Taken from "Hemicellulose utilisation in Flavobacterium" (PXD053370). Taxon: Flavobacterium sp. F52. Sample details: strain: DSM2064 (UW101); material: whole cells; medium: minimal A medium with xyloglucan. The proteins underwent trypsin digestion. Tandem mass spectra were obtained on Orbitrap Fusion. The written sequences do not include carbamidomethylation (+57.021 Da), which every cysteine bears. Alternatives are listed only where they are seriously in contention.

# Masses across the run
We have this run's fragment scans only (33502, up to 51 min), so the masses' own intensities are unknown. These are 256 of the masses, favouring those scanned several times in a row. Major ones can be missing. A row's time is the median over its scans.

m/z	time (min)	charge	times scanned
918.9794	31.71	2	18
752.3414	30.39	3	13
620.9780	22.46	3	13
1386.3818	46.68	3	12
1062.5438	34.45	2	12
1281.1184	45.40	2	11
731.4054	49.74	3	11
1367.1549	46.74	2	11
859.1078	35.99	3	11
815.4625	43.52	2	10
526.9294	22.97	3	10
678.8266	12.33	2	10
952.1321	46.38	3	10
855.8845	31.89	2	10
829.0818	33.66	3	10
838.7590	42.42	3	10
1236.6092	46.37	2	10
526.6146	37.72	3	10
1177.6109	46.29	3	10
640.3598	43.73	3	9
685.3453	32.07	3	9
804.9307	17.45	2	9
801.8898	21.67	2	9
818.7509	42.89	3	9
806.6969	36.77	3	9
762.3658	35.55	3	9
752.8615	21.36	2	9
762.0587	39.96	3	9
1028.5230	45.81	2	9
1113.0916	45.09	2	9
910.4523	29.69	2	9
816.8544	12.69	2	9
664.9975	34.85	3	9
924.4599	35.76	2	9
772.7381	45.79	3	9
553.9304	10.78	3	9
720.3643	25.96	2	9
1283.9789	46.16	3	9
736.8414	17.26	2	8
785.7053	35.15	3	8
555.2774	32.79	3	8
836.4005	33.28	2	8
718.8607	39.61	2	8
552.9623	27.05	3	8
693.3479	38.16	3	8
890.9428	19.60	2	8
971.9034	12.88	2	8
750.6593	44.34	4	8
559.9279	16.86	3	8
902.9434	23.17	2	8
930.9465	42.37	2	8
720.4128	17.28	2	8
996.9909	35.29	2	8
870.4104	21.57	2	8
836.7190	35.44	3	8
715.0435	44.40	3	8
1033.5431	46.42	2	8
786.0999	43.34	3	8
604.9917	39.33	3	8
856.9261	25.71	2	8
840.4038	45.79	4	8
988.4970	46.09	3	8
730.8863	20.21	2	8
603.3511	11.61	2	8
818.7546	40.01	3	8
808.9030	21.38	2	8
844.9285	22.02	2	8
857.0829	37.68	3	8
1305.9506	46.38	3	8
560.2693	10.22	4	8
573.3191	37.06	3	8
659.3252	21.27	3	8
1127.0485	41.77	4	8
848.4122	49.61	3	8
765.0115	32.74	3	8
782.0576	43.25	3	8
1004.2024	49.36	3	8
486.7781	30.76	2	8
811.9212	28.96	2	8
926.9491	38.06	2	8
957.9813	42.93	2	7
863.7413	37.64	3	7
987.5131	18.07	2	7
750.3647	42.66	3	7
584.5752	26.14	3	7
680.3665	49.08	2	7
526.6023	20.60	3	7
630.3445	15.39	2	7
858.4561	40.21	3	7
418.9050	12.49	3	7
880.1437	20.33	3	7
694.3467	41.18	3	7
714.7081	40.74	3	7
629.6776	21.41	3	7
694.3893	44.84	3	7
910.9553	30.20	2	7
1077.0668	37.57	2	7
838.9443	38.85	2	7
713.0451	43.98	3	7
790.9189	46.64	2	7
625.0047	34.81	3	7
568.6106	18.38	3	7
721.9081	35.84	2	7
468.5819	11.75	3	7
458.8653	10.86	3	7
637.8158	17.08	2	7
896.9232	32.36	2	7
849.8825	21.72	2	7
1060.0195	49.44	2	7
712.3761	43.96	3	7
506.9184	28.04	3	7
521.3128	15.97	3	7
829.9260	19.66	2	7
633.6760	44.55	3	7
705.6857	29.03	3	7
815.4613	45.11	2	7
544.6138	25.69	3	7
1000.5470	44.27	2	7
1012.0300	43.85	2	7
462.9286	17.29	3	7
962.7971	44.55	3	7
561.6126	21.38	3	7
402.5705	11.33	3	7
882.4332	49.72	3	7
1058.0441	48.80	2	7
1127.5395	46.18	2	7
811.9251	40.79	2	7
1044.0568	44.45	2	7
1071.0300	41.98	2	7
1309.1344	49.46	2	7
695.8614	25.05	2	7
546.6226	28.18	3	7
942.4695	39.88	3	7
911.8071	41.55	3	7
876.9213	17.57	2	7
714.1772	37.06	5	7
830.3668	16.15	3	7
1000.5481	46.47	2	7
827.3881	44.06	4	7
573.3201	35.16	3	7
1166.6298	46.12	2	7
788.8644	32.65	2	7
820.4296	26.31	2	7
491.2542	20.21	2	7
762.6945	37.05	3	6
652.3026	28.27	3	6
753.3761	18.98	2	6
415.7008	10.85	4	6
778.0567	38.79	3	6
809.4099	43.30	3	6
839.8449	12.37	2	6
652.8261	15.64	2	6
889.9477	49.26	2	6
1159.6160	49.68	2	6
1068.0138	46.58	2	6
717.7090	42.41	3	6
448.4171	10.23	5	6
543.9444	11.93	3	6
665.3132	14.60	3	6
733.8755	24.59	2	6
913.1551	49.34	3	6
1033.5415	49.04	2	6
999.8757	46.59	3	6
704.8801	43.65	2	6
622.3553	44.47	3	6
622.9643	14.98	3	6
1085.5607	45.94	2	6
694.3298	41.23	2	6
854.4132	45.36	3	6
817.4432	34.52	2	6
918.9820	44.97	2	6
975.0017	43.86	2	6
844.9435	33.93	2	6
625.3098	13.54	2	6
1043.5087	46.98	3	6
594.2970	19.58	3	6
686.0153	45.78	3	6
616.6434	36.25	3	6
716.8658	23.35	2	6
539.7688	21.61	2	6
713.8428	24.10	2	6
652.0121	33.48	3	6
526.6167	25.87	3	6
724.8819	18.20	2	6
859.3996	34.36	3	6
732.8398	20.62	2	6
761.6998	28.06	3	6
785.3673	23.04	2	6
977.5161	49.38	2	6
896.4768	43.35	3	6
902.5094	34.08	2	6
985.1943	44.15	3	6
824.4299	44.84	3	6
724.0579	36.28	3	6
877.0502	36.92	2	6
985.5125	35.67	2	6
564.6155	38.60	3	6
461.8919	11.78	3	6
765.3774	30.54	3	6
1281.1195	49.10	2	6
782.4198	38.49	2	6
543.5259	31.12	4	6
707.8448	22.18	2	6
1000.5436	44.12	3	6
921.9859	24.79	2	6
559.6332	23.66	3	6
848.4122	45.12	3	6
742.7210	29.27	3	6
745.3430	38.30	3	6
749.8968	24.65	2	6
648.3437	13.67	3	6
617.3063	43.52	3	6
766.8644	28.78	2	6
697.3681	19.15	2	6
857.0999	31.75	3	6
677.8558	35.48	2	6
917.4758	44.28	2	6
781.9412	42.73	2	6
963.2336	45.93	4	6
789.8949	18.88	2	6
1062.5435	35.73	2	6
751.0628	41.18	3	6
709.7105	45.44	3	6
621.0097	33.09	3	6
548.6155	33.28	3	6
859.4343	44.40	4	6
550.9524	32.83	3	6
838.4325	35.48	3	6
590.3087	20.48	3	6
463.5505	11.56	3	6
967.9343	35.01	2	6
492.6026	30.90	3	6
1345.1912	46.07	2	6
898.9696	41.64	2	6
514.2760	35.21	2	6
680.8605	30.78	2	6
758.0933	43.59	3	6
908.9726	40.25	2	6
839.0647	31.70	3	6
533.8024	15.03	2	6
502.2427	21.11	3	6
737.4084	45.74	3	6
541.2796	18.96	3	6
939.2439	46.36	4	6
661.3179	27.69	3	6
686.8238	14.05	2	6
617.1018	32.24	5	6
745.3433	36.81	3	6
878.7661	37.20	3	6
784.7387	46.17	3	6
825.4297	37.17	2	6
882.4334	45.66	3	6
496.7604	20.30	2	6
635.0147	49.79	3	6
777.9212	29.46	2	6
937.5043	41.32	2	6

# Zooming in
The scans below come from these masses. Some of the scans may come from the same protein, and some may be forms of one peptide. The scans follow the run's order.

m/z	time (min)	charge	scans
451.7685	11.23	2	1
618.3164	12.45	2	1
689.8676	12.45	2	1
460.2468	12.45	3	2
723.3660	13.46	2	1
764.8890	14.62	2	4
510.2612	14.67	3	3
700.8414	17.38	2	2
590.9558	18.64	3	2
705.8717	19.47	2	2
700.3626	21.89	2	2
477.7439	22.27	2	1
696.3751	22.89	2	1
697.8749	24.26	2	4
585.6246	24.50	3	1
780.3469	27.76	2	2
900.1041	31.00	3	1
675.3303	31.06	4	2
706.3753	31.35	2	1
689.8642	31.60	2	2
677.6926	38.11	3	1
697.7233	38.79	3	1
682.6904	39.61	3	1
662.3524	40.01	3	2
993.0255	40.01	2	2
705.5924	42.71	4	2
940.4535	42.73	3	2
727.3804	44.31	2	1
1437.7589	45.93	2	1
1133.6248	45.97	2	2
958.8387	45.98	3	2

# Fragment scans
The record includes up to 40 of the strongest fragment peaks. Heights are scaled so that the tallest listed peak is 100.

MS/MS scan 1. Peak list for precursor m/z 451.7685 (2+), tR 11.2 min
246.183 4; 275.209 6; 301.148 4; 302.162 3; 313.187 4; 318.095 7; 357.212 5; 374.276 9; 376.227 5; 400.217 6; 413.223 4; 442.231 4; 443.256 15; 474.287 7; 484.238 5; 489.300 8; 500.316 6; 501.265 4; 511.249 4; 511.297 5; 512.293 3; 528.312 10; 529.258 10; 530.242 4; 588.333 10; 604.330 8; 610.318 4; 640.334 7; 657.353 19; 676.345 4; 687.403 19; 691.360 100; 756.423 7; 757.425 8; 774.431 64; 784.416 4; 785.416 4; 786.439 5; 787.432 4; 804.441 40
Proposed peptides:
1) KSVNVEVK	99%
Fragment matches:
y2 246.183
int(SVN) 301.148
int(VNV) 313.187
y3-H2O 357.212
int(SVNV) 400.217
int(VNVE) 442.231
precursor-NH3 2+ 443.256
y4 474.287
a5 500.316
b5 528.312
y5 588.333
b6-NH3 640.334
b6 657.353
y6 687.403
b7 756.423
y7 774.431
Probable second peptide in the scan: VLSDDVKK/2 at m/z 452.26, with y2 275.209, y3 374.276, y4 489.300, b5 530.242, y5 604.330, y6 691.360, y7 804.441

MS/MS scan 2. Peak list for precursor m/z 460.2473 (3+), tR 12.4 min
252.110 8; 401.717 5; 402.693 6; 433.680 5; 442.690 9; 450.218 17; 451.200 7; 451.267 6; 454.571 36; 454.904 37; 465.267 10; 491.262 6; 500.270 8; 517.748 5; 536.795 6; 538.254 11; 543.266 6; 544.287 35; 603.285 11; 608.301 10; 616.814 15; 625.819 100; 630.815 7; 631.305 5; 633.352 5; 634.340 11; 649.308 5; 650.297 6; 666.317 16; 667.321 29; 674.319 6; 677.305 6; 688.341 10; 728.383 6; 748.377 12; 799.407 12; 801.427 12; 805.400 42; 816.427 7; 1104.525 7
Proposed peptides:
1) KYERPAALSTDK	99%
Fragment matches:
y8 2+ 401.717
y4 450.218
precursor-NH3 3+ 454.571
precursor-NH3 3+ M+1 454.904
b8 2+ 465.267
b9-NH3 2+ 500.270
y10 2+ 544.287
b11-NH3 2+ 608.301
b11 2+ 616.814
y11 2+ 625.819
y6 634.340
y7-NH3 688.341
b7-NH3 799.407
b7 816.427

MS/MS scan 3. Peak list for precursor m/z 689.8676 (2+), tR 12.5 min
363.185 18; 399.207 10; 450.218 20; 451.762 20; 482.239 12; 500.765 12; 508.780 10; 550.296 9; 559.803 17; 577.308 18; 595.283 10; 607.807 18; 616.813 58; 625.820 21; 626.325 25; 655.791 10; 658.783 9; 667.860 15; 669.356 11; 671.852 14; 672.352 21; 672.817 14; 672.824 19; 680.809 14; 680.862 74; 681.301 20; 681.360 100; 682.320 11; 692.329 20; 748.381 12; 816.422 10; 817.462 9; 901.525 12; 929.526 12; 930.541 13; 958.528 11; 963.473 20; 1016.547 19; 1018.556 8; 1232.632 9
Same neutral mass as scan 2, in a different charge state and at about the same time. The peaks in common include that scan's b7, b11 2+, y4 and y11 2+.
Proposed peptides:
1) KYERPAALSTDK	99%
Fragment matches:
y3 363.185
y4 450.218
b9 2+ 508.780
b10-H2O 2+ 550.296
b4 577.308
b11-H2O 2+ 607.807
b11 2+ 616.813
y11 2+ 625.820
y11 2+ M+1 626.325
precursor-H2O 2+ 680.862
precursor-NH3 2+ 681.360
b7 816.422
a8 901.525
b8 929.526
y9 958.528
b9 1016.547
b11 1232.632

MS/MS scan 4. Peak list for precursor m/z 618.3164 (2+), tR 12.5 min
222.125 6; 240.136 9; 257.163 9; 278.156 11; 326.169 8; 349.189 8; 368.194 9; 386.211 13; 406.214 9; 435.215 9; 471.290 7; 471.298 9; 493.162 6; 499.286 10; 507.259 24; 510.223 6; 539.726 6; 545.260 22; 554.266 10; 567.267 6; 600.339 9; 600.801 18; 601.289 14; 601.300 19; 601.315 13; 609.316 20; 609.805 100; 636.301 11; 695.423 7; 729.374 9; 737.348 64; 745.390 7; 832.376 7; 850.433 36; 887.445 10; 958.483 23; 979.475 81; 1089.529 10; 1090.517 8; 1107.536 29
Proposed peptides:
1) KQEITETGAMK	99%
Fragment matches:
b2-NH3 240.136
b2 257.163
y2 278.156
y3 349.189
b3-H2O 368.194
b3 386.211
y4 406.214
b8-H2O 2+ 435.215
a4 471.290
b4 499.286
y5 507.259
b10 2+ 545.260
y10 2+ 554.266
b5 600.339
precursor-H2O 2+ 609.316
precursor-NH3 2+ 609.805
y6 636.301
b6 729.374
y7 737.348
y8 850.433
b8 887.445
b9 958.483
y9 979.475
b10 1089.529
y10-NH3 1090.517
y10 1107.536

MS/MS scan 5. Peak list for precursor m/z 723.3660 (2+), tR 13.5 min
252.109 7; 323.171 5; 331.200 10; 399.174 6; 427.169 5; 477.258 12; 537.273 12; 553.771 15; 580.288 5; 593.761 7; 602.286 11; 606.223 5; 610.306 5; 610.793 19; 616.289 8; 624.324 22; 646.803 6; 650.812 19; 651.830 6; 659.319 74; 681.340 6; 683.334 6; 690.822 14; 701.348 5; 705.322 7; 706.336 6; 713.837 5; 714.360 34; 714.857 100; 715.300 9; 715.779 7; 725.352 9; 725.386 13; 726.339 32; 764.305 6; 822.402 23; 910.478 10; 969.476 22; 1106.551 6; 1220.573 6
Proposed peptides:
1) KPNHFVGEYAQR	99%
Fragment matches:
int(NH) 252.109
b3-NH3 323.171
int(NHF) 399.174
b4 477.258
y4 537.273
y9 2+ 553.771
y10-NH3 2+ 602.286
y10 2+ 610.793
b5 624.324
y11-NH3 2+ 650.812
y11 2+ 659.319
y6-H2O 705.322
precursor-H2O 2+ 714.360
precursor-NH3 2+ 714.857
y7 822.402
y8 969.476
y9 1106.551
y10 1220.573

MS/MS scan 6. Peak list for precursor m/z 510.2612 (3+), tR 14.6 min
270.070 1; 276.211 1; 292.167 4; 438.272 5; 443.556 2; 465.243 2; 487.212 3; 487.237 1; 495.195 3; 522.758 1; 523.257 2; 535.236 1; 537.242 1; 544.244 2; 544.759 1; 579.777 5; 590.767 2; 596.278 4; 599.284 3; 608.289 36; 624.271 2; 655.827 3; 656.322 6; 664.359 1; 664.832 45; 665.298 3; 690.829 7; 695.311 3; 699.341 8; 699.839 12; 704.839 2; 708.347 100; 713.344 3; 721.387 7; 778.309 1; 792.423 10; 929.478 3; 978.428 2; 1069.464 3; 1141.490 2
Proposed peptides:
1) ISIGNDHAGPEYKK	99%
From: Ribose 5-phosphate isomerase B (SAMN02927916_0892, A0ABY0LB64, Flavobacterium anhuiense)
Fragment matches:
int(YK) 292.167
y3 438.272
y12 3+ 443.556
y8 2+ 465.243
y9 2+ 522.758
y9 2+ M+1 523.257
y10 2+ 579.777
y11-H2O 2+ 599.284
y11 2+ 608.289
y12-H2O 2+ 655.827
y12-NH3 2+ 656.322
y5 664.359
y12 2+ 664.832
y13-H2O 2+ 699.341
y13-NH3 2+ 699.839
y13 2+ 708.347
y6 721.387
y7 792.423
y8 929.478

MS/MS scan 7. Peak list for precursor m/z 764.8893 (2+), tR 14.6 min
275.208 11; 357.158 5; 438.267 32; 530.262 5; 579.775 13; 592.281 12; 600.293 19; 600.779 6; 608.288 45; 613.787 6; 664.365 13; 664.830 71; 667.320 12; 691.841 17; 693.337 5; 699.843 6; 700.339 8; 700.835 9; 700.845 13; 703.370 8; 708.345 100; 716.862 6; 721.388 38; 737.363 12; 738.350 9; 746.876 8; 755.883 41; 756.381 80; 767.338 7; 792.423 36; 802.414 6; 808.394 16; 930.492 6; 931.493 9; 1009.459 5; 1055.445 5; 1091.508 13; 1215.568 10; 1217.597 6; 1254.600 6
The same neutral mass as scan 6, in a different charge state and at about the same time. The peaks in common include that scan's y3, y5, y6, y7, y10 2+, y11 2+, y12 2+ and y13 2+.
Proposed peptides:
1) ISIGNDHAGPEYKK	99%
From: Ribose 5-phosphate isomerase B (SAMN02927916_0892, A0ABY0LB64, Flavobacterium anhuiense)
Fragment matches:
y2 275.208
y3 438.267
y10 2+ 579.775
b6 600.293
y11 2+ 608.288
y5 664.365
y12 2+ 664.830
b13 2+ 691.841
y13-NH3 2+ 699.843
y13-NH3 2+ M+1 700.339
y13-NH3 2+ M+2 700.835
y13-NH3 2+ M+2 700.845
y6-H2O 703.370
y13 2+ 708.345
y6 721.388
b7 737.363
precursor-H2O 2+ 755.883
precursor-NH3 2+ 756.381
y7 792.423
b8 808.394
b11 1091.508
y11 1215.568
b12 1254.600

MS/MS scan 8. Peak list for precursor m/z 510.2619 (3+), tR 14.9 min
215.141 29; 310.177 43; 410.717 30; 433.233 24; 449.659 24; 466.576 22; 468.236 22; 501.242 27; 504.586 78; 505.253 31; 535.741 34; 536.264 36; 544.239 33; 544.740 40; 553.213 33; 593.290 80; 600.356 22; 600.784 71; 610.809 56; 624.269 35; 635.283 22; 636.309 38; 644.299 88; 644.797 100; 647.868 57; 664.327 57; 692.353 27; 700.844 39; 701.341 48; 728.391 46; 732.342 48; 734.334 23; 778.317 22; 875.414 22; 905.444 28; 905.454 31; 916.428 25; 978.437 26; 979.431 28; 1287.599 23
Proposed peptides:
1) KISIGNDHAGPEYK	99%
From: Ribose 5-phosphate isomerase B (SAMN02927916_0892, A0ABY0LB64, Flavobacterium anhuiense)
Fragment matches:
y2 310.177
b8 2+ 433.233
precursor-NH3 3+ 504.586
y10-NH3 2+ 535.741
y4 536.264
y10 2+ 544.239
y10 2+ M+1 544.740
y5 593.290
y11 2+ 600.784
y12 2+ 644.299
y12 2+ M+1 644.797
y6 664.327
y13 2+ 700.844
y13 2+ M+1 701.341
b7 728.391
y8 916.428
y12 1287.599

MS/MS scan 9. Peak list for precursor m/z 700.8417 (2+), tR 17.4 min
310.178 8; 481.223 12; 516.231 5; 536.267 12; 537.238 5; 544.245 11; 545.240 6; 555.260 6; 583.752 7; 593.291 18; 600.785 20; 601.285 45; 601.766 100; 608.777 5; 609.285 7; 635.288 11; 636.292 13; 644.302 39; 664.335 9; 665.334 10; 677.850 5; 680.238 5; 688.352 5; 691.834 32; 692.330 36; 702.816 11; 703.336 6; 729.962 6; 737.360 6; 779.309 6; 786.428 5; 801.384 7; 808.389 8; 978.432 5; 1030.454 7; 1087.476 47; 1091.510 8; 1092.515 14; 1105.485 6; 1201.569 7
Relative to scan 6, the neutral mass is about 128.09 Da lighter. Moved by the same mass: that scan's y3 to 310.178 (y2 here), y5 to 536.267 (y4 here), y6 to 593.291 (y5 here), y7 to 664.335 (y6 here), y8 to 801.384 (y7 here).
Proposed peptides:
1) ISIGNDHAGPEYK	99%
From: Ribose 5-phosphate isomerase B (SAMN02927916_0892, A0ABY0LB64, Flavobacterium anhuiense)
Fragment matches:
y2 310.178
y4 536.267
y10 2+ 544.245
y5 593.291
y11 2+ 600.785
y12-H2O 2+ 635.288
y12 2+ 644.302
y6 664.335
precursor-H2O 2+ 691.834
precursor-NH3 2+ 692.330
b7 737.360
y7 801.384
b8 808.389
y9 1030.454
y10 1087.476
b11 1091.510

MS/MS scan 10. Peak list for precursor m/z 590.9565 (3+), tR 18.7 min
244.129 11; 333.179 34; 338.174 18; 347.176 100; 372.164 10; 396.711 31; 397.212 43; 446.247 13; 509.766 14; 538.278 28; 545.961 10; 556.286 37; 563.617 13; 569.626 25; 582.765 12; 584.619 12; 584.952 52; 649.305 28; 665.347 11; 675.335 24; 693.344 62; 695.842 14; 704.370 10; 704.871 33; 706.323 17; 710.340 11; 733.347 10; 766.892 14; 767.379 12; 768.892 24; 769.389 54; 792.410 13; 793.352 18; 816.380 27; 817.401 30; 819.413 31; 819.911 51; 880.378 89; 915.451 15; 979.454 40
Proposed peptides:
1) HTIFGHVVSGM(ox)DNVNK	99%
Fragment matches:
y2-NH3 244.129
b6-H2O 2+ 338.174
b6 2+ 347.176
b7 2+ 396.711
b8 2+ 446.247
b5-H2O 538.278
b5 556.286
precursor-CH4SO 3+ 569.626
precursor-H2O 3+ 584.952
b12 2+ 649.305
a6 665.347
b6-H2O 675.335
b6 693.344
b13 2+ 706.323
y13 2+ 710.340
y14 2+ 766.892
b7 792.410
y7 793.352
y8-CH4SO 816.380
y15 2+ 817.401
y8 880.378
y9-CH4SO 915.451
y9 979.454

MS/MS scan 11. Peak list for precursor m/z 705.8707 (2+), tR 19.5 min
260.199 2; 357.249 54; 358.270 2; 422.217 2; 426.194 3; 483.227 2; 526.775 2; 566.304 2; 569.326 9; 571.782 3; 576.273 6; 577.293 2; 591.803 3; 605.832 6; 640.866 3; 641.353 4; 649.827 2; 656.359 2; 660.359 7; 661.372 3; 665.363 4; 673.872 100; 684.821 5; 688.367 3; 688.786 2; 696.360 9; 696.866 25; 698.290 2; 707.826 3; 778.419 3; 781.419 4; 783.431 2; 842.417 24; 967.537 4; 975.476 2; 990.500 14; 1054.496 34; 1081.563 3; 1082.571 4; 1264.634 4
Proposed peptides:
1) RIPAAM(ox)GEPDPLK	90%
Fragment matches:
y2 260.199
y3 357.249
y5 569.326
b11 2+ 576.273
b6 656.359
precursor-CH4SO 2+ 673.872
b7-NH3 696.360
precursor-H2O 2+ 696.866
b8-CH4SO 778.419
b8 842.417
b10-CH4SO 990.500
b10 1054.496
b12 1264.634

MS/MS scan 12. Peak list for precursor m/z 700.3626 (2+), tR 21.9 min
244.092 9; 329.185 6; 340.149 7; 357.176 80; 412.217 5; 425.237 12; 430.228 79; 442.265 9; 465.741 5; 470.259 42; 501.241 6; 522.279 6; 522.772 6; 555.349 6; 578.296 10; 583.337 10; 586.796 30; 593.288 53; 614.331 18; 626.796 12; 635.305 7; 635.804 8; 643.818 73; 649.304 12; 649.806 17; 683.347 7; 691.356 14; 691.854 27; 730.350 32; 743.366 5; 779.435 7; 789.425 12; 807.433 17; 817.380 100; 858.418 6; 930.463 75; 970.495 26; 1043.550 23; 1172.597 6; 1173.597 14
Proposed peptides:
1) INELISHYPEGK	99%
From: NADH dehydrogenase subunit E (SAMN02927916_0701, A0ABY0LA96, Flavobacterium anhuiense)
Fragment matches:
int(NE) 244.092
a3 329.185
b3-NH3 340.149
b3 357.176
y4-H2O 412.217
y4 430.228
a4 442.265
y8 2+ 465.741
b4 470.259
int(ISHY) 501.241
y9 2+ 522.279
a5 555.349
b5 583.337
y10 2+ 586.796
y5 593.288
y11-NH3 2+ 635.305
y11-NH3 2+ M+1 635.804
y11 2+ 643.818
precursor-H2O 2+ 691.356
precursor-NH3 2+ 691.854
y6 730.350
a7 779.435
b7-H2O 789.425
b7 807.433
y7 817.380
y8 930.463
b8 970.495
y9 1043.550
y10 1172.597

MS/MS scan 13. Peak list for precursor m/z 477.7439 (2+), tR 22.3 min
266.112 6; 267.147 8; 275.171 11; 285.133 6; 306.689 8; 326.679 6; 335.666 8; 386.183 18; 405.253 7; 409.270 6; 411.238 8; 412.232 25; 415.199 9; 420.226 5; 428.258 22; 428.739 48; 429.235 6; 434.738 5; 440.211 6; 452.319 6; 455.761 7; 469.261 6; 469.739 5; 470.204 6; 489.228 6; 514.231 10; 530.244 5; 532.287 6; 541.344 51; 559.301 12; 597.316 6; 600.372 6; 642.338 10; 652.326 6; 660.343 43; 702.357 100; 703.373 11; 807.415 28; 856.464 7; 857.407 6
Proposed peptides:
1) FFTFHQK	99%
From: Riboflavin biosynthesis protein RibD (SAMN02927916_3082, A0ABY0LW57, Flavobacterium anhuiense)
Fragment matches:
a2 267.147
y2 275.171
int(TFH) 386.183
y3 412.232
y4 559.301
y5-H2O 642.338
y5 660.343
y6 807.415

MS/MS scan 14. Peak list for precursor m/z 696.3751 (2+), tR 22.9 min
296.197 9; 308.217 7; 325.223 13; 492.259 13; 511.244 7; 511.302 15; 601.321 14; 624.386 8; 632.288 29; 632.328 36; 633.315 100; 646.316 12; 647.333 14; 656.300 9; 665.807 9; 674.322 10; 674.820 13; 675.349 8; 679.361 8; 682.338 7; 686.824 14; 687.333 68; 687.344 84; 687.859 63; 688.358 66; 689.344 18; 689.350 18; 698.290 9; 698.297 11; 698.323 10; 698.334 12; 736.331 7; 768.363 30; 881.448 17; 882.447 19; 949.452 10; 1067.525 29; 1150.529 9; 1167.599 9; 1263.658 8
Proposed peptides:
1) KPVWITNQYSR	90%
From: Riboflavin biosynthesis protein RibD (SAMN02927916_3082, A0ABY0LW57, Flavobacterium anhuiense)
Fragment matches:
b3 325.223
b4 511.302
b5 624.386
y10 2+ 632.328
precursor-NH3 2+ 687.859
precursor-NH3 2+ M+1 688.358
y6 768.363
y7 881.448
y7 M+1 882.447
y8 1067.525
y10 1263.658

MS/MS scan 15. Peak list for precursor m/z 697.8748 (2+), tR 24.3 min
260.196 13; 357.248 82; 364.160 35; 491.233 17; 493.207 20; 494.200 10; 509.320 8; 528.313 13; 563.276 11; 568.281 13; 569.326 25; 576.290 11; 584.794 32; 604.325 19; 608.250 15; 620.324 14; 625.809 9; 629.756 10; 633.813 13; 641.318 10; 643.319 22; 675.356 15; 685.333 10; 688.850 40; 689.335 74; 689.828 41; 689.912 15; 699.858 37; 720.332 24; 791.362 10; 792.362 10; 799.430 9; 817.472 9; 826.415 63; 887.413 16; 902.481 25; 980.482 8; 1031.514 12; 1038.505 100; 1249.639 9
Compared with scan 11, the neutral mass is about 15.99 Da lighter. The peaks in common include scan 11's y2, y3 and y5. Moved by the same mass, divided by the ion's charge: that scan's b8 to 826.415, b10 to 1038.505, b11 2+ to 568.281.
Proposed peptides:
1) RIPAAMGEPDPLK	90%
Fragment matches:
y2 260.196
y3 357.248
b5 509.320
y11 2+ 563.276
b11 2+ 568.281
y5 569.326
b8 826.415
b10 1038.505

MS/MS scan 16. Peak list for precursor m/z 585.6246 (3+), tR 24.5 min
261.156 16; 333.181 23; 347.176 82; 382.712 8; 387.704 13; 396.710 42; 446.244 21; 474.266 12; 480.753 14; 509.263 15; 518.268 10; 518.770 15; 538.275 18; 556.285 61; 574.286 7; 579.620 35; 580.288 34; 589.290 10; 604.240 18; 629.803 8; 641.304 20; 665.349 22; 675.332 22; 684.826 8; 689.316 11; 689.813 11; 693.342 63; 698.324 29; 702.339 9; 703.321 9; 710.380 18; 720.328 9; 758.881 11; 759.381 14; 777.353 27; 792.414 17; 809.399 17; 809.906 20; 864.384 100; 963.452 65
Relative to scan 10, the neutral mass is about 16.00 Da lighter. Shared peaks include scan 10's b5, b6, b6 2+, b7, b7 2+ and b8 2+. Shifted by that mass, divided by the ion's charge: scan 10's b12 2+ to 641.304, b13 2+ to 698.324, y7 to 777.353, y8 to 864.384, y9 to 963.452.
Proposed peptides:
1) HTIFGHVVSGMDNVNK	99%
Fragment matches:
y2 261.156
b6 2+ 347.176
b7-H2O 2+ 387.704
b7 2+ 396.710
b8 2+ 446.244
y4 474.266
b9-H2O 2+ 480.753
b10-H2O 2+ 509.263
b10 2+ 518.268
b5-H2O 538.275
b5 556.285
precursor-H2O 3+ 579.620
y5 589.290
b12 2+ 641.304
a6 665.349
b6-H2O 675.332
b13-H2O 2+ 689.316
b13-NH3 2+ 689.813
b6 693.342
b13 2+ 698.324
y13 2+ 702.339
y6 720.328
y14 2+ 758.881
y14 2+ M+1 759.381
y7 777.353
b7 792.414
y15 2+ 809.399
y15 2+ M+1 809.906
y8 864.384
y9 963.452

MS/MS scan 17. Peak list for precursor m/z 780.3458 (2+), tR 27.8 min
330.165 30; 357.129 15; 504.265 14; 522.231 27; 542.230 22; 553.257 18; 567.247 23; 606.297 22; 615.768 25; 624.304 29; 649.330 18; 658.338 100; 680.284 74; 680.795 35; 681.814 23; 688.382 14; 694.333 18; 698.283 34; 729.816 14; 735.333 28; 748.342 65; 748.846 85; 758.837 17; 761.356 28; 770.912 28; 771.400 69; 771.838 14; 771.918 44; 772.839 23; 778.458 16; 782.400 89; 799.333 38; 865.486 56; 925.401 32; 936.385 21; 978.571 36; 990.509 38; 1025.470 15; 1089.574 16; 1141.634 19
Proposed peptides:
1) TVEFFHTMGM(ox)DTK	90%
2) TVEFFHTM(ox)GMDTK	5%
From: Iron-containing alcohol dehydrogenase (NU08_1747, A0A444W0Q6, Flavobacterium anhuiense)
Fragment matches (best match):
b3 330.165
y9 2+ 542.230
y5 567.247
b5-H2O 606.297
y10 2+ 615.768
b5 624.304
y11 2+ 680.284
y6 698.283
y12 2+ 729.816
y7-CH4SO 735.333
precursor-CH4SO 2+ 748.342
precursor-CH4SO 2+ M+1 748.846
b6 761.356
precursor-NH3 2+ 771.838
y7 799.333
y8 936.385
Probable second peptide in the scan: TNTTYLSYVVNKR/2 at m/z 779.91, with y6 778.458, y7 865.486, y8 978.571, y9 1141.634

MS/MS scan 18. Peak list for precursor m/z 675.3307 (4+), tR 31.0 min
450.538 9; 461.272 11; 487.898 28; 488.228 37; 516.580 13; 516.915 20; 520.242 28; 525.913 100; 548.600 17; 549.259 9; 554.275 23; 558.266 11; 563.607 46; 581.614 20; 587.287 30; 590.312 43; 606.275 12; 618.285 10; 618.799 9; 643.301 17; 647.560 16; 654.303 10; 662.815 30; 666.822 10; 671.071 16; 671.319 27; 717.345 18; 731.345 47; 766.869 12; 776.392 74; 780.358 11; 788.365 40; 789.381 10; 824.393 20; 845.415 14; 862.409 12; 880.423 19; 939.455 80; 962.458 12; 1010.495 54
Proposed peptides:
1) INHDYIERPGEHNLAYWENSLK	90%
Fragment matches:
y4 461.272
b12 3+ 487.898
b12 3+ M+1 488.228
b13 3+ 525.913
b14 3+ 563.607
b15 3+ 587.287
y5 590.312
b11-NH3 2+ 654.303
b11 2+ 662.815
precursor-NH3 4+ 671.071
precursor-NH3 4+ M+1 671.319
b12 2+ 731.345
y6 776.392
b13 2+ 788.365
y20 3+ 824.393
y21 3+ 862.409
b15 2+ 880.423
y7 939.455
y8 1010.495

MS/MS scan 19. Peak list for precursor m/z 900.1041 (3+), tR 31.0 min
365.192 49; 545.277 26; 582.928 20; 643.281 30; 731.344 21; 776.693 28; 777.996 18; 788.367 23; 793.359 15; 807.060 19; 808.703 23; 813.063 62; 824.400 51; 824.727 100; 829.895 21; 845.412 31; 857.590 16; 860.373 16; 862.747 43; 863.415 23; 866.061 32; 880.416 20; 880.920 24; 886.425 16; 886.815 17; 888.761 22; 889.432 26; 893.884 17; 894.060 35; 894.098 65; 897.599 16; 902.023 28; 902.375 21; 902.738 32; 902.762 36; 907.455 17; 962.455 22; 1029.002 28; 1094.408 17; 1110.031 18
The same neutral mass as scan 18, at another charge and at about the same time. The peaks in common include that scan's b12 2+, b13 2+ and b15 2+.
Proposed peptides:
1) INHDYIERPGEHNLAYWENSLK	90%
Fragment matches:
b3 365.192
b5 643.281
b12 2+ 731.344
b13 2+ 788.367
b15 2+ 880.416
b15 2+ M+1 880.920
precursor-H2O 3+ 894.098
y15 2+ 907.455
y18 2+ 1110.031

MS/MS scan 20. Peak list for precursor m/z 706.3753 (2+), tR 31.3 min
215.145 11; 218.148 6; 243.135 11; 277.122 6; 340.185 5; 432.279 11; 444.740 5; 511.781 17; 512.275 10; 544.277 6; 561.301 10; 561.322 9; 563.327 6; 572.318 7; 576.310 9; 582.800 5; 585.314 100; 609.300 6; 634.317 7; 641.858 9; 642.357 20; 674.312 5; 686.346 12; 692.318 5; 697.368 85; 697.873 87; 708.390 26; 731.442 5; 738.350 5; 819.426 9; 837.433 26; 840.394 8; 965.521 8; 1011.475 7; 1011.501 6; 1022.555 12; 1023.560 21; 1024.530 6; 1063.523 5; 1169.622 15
Proposed peptides:
1) EIFGKEFETIAK	99%
Fragment matches:
y2 218.148
b2 243.135
y4 432.279
y9 2+ 511.781
y5 561.322
y10-H2O 2+ 576.310
y10 2+ 585.314
y11 2+ 641.858
b6-H2O 686.346
precursor-H2O 2+ 697.368
precursor-NH3 2+ 697.873
y6 708.390
y7-H2O 819.426
y7 837.433
y8 965.521
y9 1022.555
b9-H2O 1063.523
y10 1169.622

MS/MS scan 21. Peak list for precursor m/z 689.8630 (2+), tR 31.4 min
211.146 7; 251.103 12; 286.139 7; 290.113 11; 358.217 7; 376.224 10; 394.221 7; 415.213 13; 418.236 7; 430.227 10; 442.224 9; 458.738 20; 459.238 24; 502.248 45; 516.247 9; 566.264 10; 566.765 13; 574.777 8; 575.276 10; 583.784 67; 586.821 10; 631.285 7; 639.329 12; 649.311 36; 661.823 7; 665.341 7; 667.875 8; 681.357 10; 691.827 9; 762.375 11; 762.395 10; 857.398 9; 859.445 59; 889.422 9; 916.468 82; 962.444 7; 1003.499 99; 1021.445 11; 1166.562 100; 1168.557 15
Proposed peptides:
1) LVYSGPIFSHMK	99%
Fragment matches:
int(YS) 251.103
b3 376.224
y3 415.213
y7 2+ 430.227
y8 2+ 458.738
y8 2+ M+1 459.238
y4 502.248
y10-H2O 2+ 574.777
y10-NH3 2+ 575.276
y10 2+ 583.784
y5 649.311
y6 762.395
y7 859.445
y8 916.468
y9 1003.499
y10 1166.562

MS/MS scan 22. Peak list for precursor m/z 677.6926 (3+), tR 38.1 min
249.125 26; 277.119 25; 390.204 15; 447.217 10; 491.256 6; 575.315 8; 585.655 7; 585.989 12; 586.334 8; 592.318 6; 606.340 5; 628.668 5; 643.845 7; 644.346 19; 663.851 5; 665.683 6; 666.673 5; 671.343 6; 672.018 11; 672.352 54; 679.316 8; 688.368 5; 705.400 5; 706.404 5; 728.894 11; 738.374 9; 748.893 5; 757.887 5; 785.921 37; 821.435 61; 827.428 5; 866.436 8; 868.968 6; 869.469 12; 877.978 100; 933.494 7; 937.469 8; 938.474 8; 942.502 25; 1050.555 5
Proposed peptides:
1) FELANIGHVIAQYKGENK	99%
Fragment matches:
a2 249.125
b2 277.119
b3 390.204
y4 447.217
b9 2+ 491.256
y5 575.315
y16 3+ 585.655
y16 3+ M+1 585.989
y17 3+ 628.668
y11 2+ 643.845
y12-NH3 2+ 663.851
b6-NH3 671.343
precursor-NH3 3+ 672.018
y12 2+ 672.352
b6 688.368
b13 2+ 728.894
y6 738.374
y14 2+ 785.921
b15 2+ 821.435
y7 866.436
y16-H2O 2+ 868.968
y16-NH3 2+ 869.469
y16 2+ 877.978
y17-H2O 2+ 933.494
y8 937.469
y8 M+1 938.474
y17 2+ 942.502
y9 1050.555

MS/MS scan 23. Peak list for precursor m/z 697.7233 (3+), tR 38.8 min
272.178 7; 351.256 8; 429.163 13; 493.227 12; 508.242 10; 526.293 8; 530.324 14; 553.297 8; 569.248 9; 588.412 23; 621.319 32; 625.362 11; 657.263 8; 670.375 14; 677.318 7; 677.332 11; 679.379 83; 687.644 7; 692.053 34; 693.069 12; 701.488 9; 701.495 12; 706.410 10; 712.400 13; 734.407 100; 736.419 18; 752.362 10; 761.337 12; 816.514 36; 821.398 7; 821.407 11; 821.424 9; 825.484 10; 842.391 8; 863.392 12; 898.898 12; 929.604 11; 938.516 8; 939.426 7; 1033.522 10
Proposed peptides:
1) KSEYIIPSDELDLSLLKK	99%
Fragment matches:
y6 2+ 351.256
int(PSDE) 429.163
int(SEYI) 493.227
b4 508.242
y5 588.412
b5 621.319
y12-H2O 2+ 670.375
y12 2+ 679.379
precursor-NH3 3+ 692.053
y6 701.495
a6 706.410
b6 734.407
y7 816.514
y8 929.604
y16 2+ 938.516
b9 1033.522

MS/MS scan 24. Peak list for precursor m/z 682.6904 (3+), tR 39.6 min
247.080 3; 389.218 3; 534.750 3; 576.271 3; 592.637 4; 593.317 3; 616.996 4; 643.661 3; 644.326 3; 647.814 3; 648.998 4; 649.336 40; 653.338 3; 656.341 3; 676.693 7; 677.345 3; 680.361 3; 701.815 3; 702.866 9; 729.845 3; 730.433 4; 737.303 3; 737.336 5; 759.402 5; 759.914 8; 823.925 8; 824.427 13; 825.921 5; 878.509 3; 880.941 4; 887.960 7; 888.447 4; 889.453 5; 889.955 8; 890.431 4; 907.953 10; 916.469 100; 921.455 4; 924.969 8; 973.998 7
Proposed peptides:
1) TIGQELFNHEFVNSALVK	90%
Fragment matches:
b10-H2O 2+ 576.271
precursor-H2O 3+ 676.693
y12 2+ 702.866
y7 730.433
y13 2+ 759.402
y14 2+ 823.925
y14 2+ M+1 824.427
y15 2+ 887.960
y16-NH3 2+ 907.953
y16 2+ 916.469

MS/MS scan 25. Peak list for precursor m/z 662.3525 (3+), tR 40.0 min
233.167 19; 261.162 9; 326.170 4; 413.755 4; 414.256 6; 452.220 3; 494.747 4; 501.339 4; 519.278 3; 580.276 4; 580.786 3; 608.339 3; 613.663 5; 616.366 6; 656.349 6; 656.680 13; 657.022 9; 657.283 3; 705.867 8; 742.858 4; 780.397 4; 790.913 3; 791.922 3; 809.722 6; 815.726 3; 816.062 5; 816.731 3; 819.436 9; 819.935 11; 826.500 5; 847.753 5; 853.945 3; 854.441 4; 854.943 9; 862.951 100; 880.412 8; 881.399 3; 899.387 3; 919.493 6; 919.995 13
Proposed peptides:
1) FISGAVHFEGNPIDILQK	99%
From: a variant or close relative of Iron-containing alcohol dehydrogenase (NU08_1747, A0A444W0Q6, Flavobacterium anhuiense)
Fragment matches:
a2 233.167
b2 261.162
int(PID) 326.170
y7 2+ 413.755
b9 2+ 494.747
y4 501.339
b11 2+ 580.276
y5 616.366
precursor-H2O 3+ 656.349
precursor-NH3 3+ 656.680
y12 2+ 705.867
b14 2+ 742.858
y15 2+ 819.436
y15 2+ M+1 819.935
y7 826.500
y16-H2O 2+ 853.945
y16-NH3 2+ 854.441
y16 2+ 862.951
y17 2+ 919.493

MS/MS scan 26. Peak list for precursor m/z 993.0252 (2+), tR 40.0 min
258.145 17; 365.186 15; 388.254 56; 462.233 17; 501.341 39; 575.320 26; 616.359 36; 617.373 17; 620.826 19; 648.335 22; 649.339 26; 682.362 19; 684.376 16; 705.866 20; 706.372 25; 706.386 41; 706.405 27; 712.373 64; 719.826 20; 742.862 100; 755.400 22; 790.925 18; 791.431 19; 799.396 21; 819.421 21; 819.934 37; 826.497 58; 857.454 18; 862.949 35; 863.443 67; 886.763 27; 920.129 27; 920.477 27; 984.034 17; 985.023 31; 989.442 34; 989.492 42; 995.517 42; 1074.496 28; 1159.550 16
Same neutral mass as scan 25, in a different charge state and at about the same time. Recurring here: that scan's b14 2+, y4, y5, y7, y12 2+, y15 2+ and y16 2+.
Proposed peptides:
1) FISGAVHFEGNPIDILQK	99%
From: a variant or close relative of Iron-containing alcohol dehydrogenase (NU08_1747, A0A444W0Q6, Flavobacterium anhuiense)
Fragment matches:
y2-NH3 258.145
y3 388.254
y4 501.341
b6 575.320
y5 616.359
a7 684.376
y12 2+ 705.866
y12 2+ M+1 706.372
b7 712.373
b14 2+ 742.862
y13 2+ 755.400
y14 2+ 790.925
y14 2+ M+1 791.431
b15 2+ 799.396
y15 2+ 819.421
y7 826.497
y16 2+ 862.949
y16 2+ M+1 863.443
precursor-H2O 2+ 984.034
b11 1159.550

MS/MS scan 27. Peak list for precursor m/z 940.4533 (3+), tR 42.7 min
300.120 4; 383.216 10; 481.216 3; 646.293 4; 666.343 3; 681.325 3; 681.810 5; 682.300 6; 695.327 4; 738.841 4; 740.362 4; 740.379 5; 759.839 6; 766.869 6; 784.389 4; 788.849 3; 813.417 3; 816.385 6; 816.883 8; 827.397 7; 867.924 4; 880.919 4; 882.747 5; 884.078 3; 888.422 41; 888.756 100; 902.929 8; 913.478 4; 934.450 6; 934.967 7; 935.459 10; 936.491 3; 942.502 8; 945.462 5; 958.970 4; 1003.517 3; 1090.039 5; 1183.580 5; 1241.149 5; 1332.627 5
Proposed peptides:
1) GVPSDWATHMIGHELTALYEIDHAR	90%
From: Iron-containing alcohol dehydrogenase (NU08_1747, A0A444W0Q6, Flavobacterium anhuiense)
Fragment matches:
y3 383.216
y4-NH3 481.216
b13 2+ 695.327
y6 740.362
b14 2+ 759.839
y13 2+ 784.389
b15 2+ 816.385
b15 2+ M+1 816.883
y23 3+ 888.422
y23 3+ M+1 888.756
precursor-H2O 3+ 934.450
y16 2+ 934.967
b18 2+ 958.970
y17 2+ 1003.517

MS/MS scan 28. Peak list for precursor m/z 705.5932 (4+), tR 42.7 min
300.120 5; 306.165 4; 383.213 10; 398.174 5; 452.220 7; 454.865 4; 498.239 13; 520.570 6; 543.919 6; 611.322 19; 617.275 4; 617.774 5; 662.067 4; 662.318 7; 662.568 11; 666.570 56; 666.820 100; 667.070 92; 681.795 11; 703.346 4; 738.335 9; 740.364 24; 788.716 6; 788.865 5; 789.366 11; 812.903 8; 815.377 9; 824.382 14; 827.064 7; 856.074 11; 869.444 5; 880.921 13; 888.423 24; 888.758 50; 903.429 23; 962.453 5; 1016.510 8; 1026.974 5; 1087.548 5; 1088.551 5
Same neutral mass as scan 27, at another charge and at about the same time. The peaks in common include that scan's y3, y6 and y23 3+.
Proposed peptides:
1) GVPSDWATHMIGHELTALYEIDHAR	99%
From: Iron-containing alcohol dehydrogenase (NU08_1747, A0A444W0Q6, Flavobacterium anhuiense)
Fragment matches:
int(PSD) 300.120
y5 2+ 306.165
y3 383.213
y7 2+ 452.220
y4 498.239
y5 611.322
y23 4+ 666.570
y23 4+ M+1 666.820
y23 4+ M+2 667.070
y6 740.364
y20 3+ 788.716
y14 2+ 812.903
y21 3+ 827.064
y22 3+ 856.074
y15 2+ 869.444
y23 3+ 888.423
y23 3+ M+1 888.758
y7 903.429
y8 1016.510
y9 1087.548
y9 M+1 1088.551

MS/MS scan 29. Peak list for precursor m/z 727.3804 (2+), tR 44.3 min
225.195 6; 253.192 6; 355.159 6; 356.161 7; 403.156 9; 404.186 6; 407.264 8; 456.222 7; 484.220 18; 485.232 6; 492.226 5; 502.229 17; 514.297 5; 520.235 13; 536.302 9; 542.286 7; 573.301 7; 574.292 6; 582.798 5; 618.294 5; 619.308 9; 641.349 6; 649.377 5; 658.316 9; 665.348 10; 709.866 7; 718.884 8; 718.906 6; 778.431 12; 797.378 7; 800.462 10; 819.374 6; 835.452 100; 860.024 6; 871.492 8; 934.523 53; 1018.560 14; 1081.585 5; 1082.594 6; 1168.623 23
Proposed peptides:
1) EGVSFVGLEEIFK	99%
Fragment matches:
b4-H2O 355.159
y3 407.264
b5-H2O 502.229
b5 520.235
y4 536.302
b6 619.308
b7-H2O 658.316
y5 665.348
y6 778.431
y7 835.452
y8 934.523
y9 1081.585
y9 M+1 1082.594
y10 1168.623

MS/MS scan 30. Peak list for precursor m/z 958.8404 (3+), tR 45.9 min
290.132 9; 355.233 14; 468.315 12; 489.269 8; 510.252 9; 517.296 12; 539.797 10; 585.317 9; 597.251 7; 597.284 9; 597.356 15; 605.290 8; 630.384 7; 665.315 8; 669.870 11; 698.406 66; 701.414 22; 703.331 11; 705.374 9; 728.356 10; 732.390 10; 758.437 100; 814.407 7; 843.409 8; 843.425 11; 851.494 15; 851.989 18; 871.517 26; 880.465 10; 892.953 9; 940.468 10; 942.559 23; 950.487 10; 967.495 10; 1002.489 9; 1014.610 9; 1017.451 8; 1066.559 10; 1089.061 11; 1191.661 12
Proposed peptides:
1) LLQLETPPDAIFSSSDFAALGAIQELK	90%
From: Transcriptional regulator, LacI family (SAMN02927916_4164, A0ABY0M229, Flavobacterium anhuiense)
Fragment matches:
b3 355.233
b4 468.315
y4 517.296
b5 597.356
y5 630.384
b6 698.406
y6 701.414
y7 758.437
y8 871.517
y9 942.559
y21 2+ 1089.061
b11 1191.661

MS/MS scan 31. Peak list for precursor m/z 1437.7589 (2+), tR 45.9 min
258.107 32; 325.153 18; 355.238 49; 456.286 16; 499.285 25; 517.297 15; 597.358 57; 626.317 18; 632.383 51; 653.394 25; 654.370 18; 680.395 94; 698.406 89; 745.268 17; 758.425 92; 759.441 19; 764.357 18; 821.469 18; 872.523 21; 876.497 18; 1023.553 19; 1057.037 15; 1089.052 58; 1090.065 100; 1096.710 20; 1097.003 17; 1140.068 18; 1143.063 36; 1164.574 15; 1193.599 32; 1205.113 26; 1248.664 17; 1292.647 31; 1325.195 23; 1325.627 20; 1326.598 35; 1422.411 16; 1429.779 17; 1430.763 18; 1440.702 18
Same neutral mass as scan 30, in a different charge state and at about the same time. The peaks in common include that scan's b5, b6, y4 and y21 2+.
Proposed peptides:
1) LLQLETPPDAIFSSSDFAALGAIQELK	60%
2) anything else	40%
From: Transcriptional regulator, LacI family (SAMN02927916_4164, A0ABY0M229, Flavobacterium anhuiense), if the peptide is right
Fragment matches:
y4-H2O 499.285
y4 517.297
b5 597.358
b6-H2O 680.395
b6 698.406
y21 2+ 1089.052

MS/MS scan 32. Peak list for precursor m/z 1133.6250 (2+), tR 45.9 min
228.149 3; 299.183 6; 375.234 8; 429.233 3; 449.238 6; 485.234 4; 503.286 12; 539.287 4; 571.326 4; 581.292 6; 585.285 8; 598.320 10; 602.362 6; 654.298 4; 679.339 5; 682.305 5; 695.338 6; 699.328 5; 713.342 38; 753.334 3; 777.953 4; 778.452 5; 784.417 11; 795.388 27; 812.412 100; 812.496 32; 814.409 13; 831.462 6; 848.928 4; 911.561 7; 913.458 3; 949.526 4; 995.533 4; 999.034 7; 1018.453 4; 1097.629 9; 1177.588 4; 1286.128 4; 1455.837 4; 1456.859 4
Proposed peptides:
1) NLAADLDVPFLGEVPIVQSIR	99%
Fragment matches:
y3 375.234
b5 485.234
y4 503.286
b6-NH3 581.292
b6 598.320
y5 602.362
b7-H2O 695.338
b7 713.342
a8 784.417
b8-NH3 795.388
b8 812.412
y7 812.496
y8 911.561
y10 1097.629

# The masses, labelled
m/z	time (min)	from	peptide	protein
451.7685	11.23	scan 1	KSVNVEVK	-
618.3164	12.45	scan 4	KQEITETGAMK	-
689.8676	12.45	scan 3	KYERPAALSTDK	-
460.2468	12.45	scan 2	KYERPAALSTDK	-
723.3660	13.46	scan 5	KPNHFVGEYAQR	-
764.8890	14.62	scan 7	ISIGNDHAGPEYKK	Ribose 5-phosphate isomerase B (A0ABY0LB64)
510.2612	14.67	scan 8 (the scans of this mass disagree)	KISIGNDHAGPEYK	Ribose 5-phosphate isomerase B (A0ABY0LB64)
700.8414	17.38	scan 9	ISIGNDHAGPEYK	Ribose 5-phosphate isomerase B (A0ABY0LB64)
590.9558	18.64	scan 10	HTIFGHVVSGM(ox)DNVNK	-
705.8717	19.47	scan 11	RIPAAM(ox)GEPDPLK	-
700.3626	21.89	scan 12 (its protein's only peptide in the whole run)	INELISHYPEGK	NADH dehydrogenase subunit E (A0ABY0LA96) (rests on one peptide)
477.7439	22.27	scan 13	FFTFHQK	Riboflavin biosynthesis protein RibD (A0ABY0LW57)
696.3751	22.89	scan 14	KPVWITNQYSR	Riboflavin biosynthesis protein RibD (A0ABY0LW57)
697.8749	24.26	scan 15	RIPAAMGEPDPLK	-
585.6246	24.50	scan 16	HTIFGHVVSGMDNVNK	-
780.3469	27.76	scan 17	TVEFFHTMGM(ox)DTK (site uncertain)	Iron-containing alcohol dehydrogenase (A0A444W0Q6)
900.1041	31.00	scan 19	INHDYIERPGEHNLAYWENSLK	-
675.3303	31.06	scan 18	INHDYIERPGEHNLAYWENSLK	-
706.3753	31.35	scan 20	EIFGKEFETIAK	-
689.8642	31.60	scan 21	LVYSGPIFSHMK	-
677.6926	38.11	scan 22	FELANIGHVIAQYKGENK	-
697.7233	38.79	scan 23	KSEYIIPSDELDLSLLKK	-
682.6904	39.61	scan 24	TIGQELFNHEFVNSALVK	-
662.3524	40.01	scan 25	FISGAVHFEGNPIDILQK	a variant or close relative of Iron-containing alcohol dehydrogenase (A0A444W0Q6)
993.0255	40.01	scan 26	FISGAVHFEGNPIDILQK	a variant or close relative of Iron-containing alcohol dehydrogenase (A0A444W0Q6)
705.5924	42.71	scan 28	GVPSDWATHMIGHELTALYEIDHAR	Iron-containing alcohol dehydrogenase (A0A444W0Q6)
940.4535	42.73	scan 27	GVPSDWATHMIGHELTALYEIDHAR	Iron-containing alcohol dehydrogenase (A0A444W0Q6)
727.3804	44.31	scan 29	EGVSFVGLEEIFK	-
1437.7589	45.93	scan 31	LLQLETPPDAIFSSSDFAALGAIQELK (uncertain)	Transcriptional regulator, LacI family (A0ABY0M229), if the peptide is right
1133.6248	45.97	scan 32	NLAADLDVPFLGEVPIVQSIR	-
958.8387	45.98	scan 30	LLQLETPPDAIFSSSDFAALGAIQELK	Transcriptional regulator, LacI family (A0ABY0M229)

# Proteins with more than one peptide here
- Scans 6, 7, 8 and 9: 3 peptides of Ribose 5-phosphate isomerase B (SAMN02927916_0892, A0ABY0LB64, Flavobacterium anhuiense). These scans cover residues 2-16 of its 143 residues.
- Scans 13 and 14: 2 peptides of Riboflavin biosynthesis protein RibD (SAMN02927916_3082, A0ABY0LW57, Flavobacterium anhuiense). These scans cover residues 141-147 and 175-185 of its 349 residues.
- Scans 17, 25, 26, 27 and 28: 3 peptides of Iron-containing alcohol dehydrogenase (NU08_1747, A0A444W0Q6, Flavobacterium anhuiense) or of its close relatives.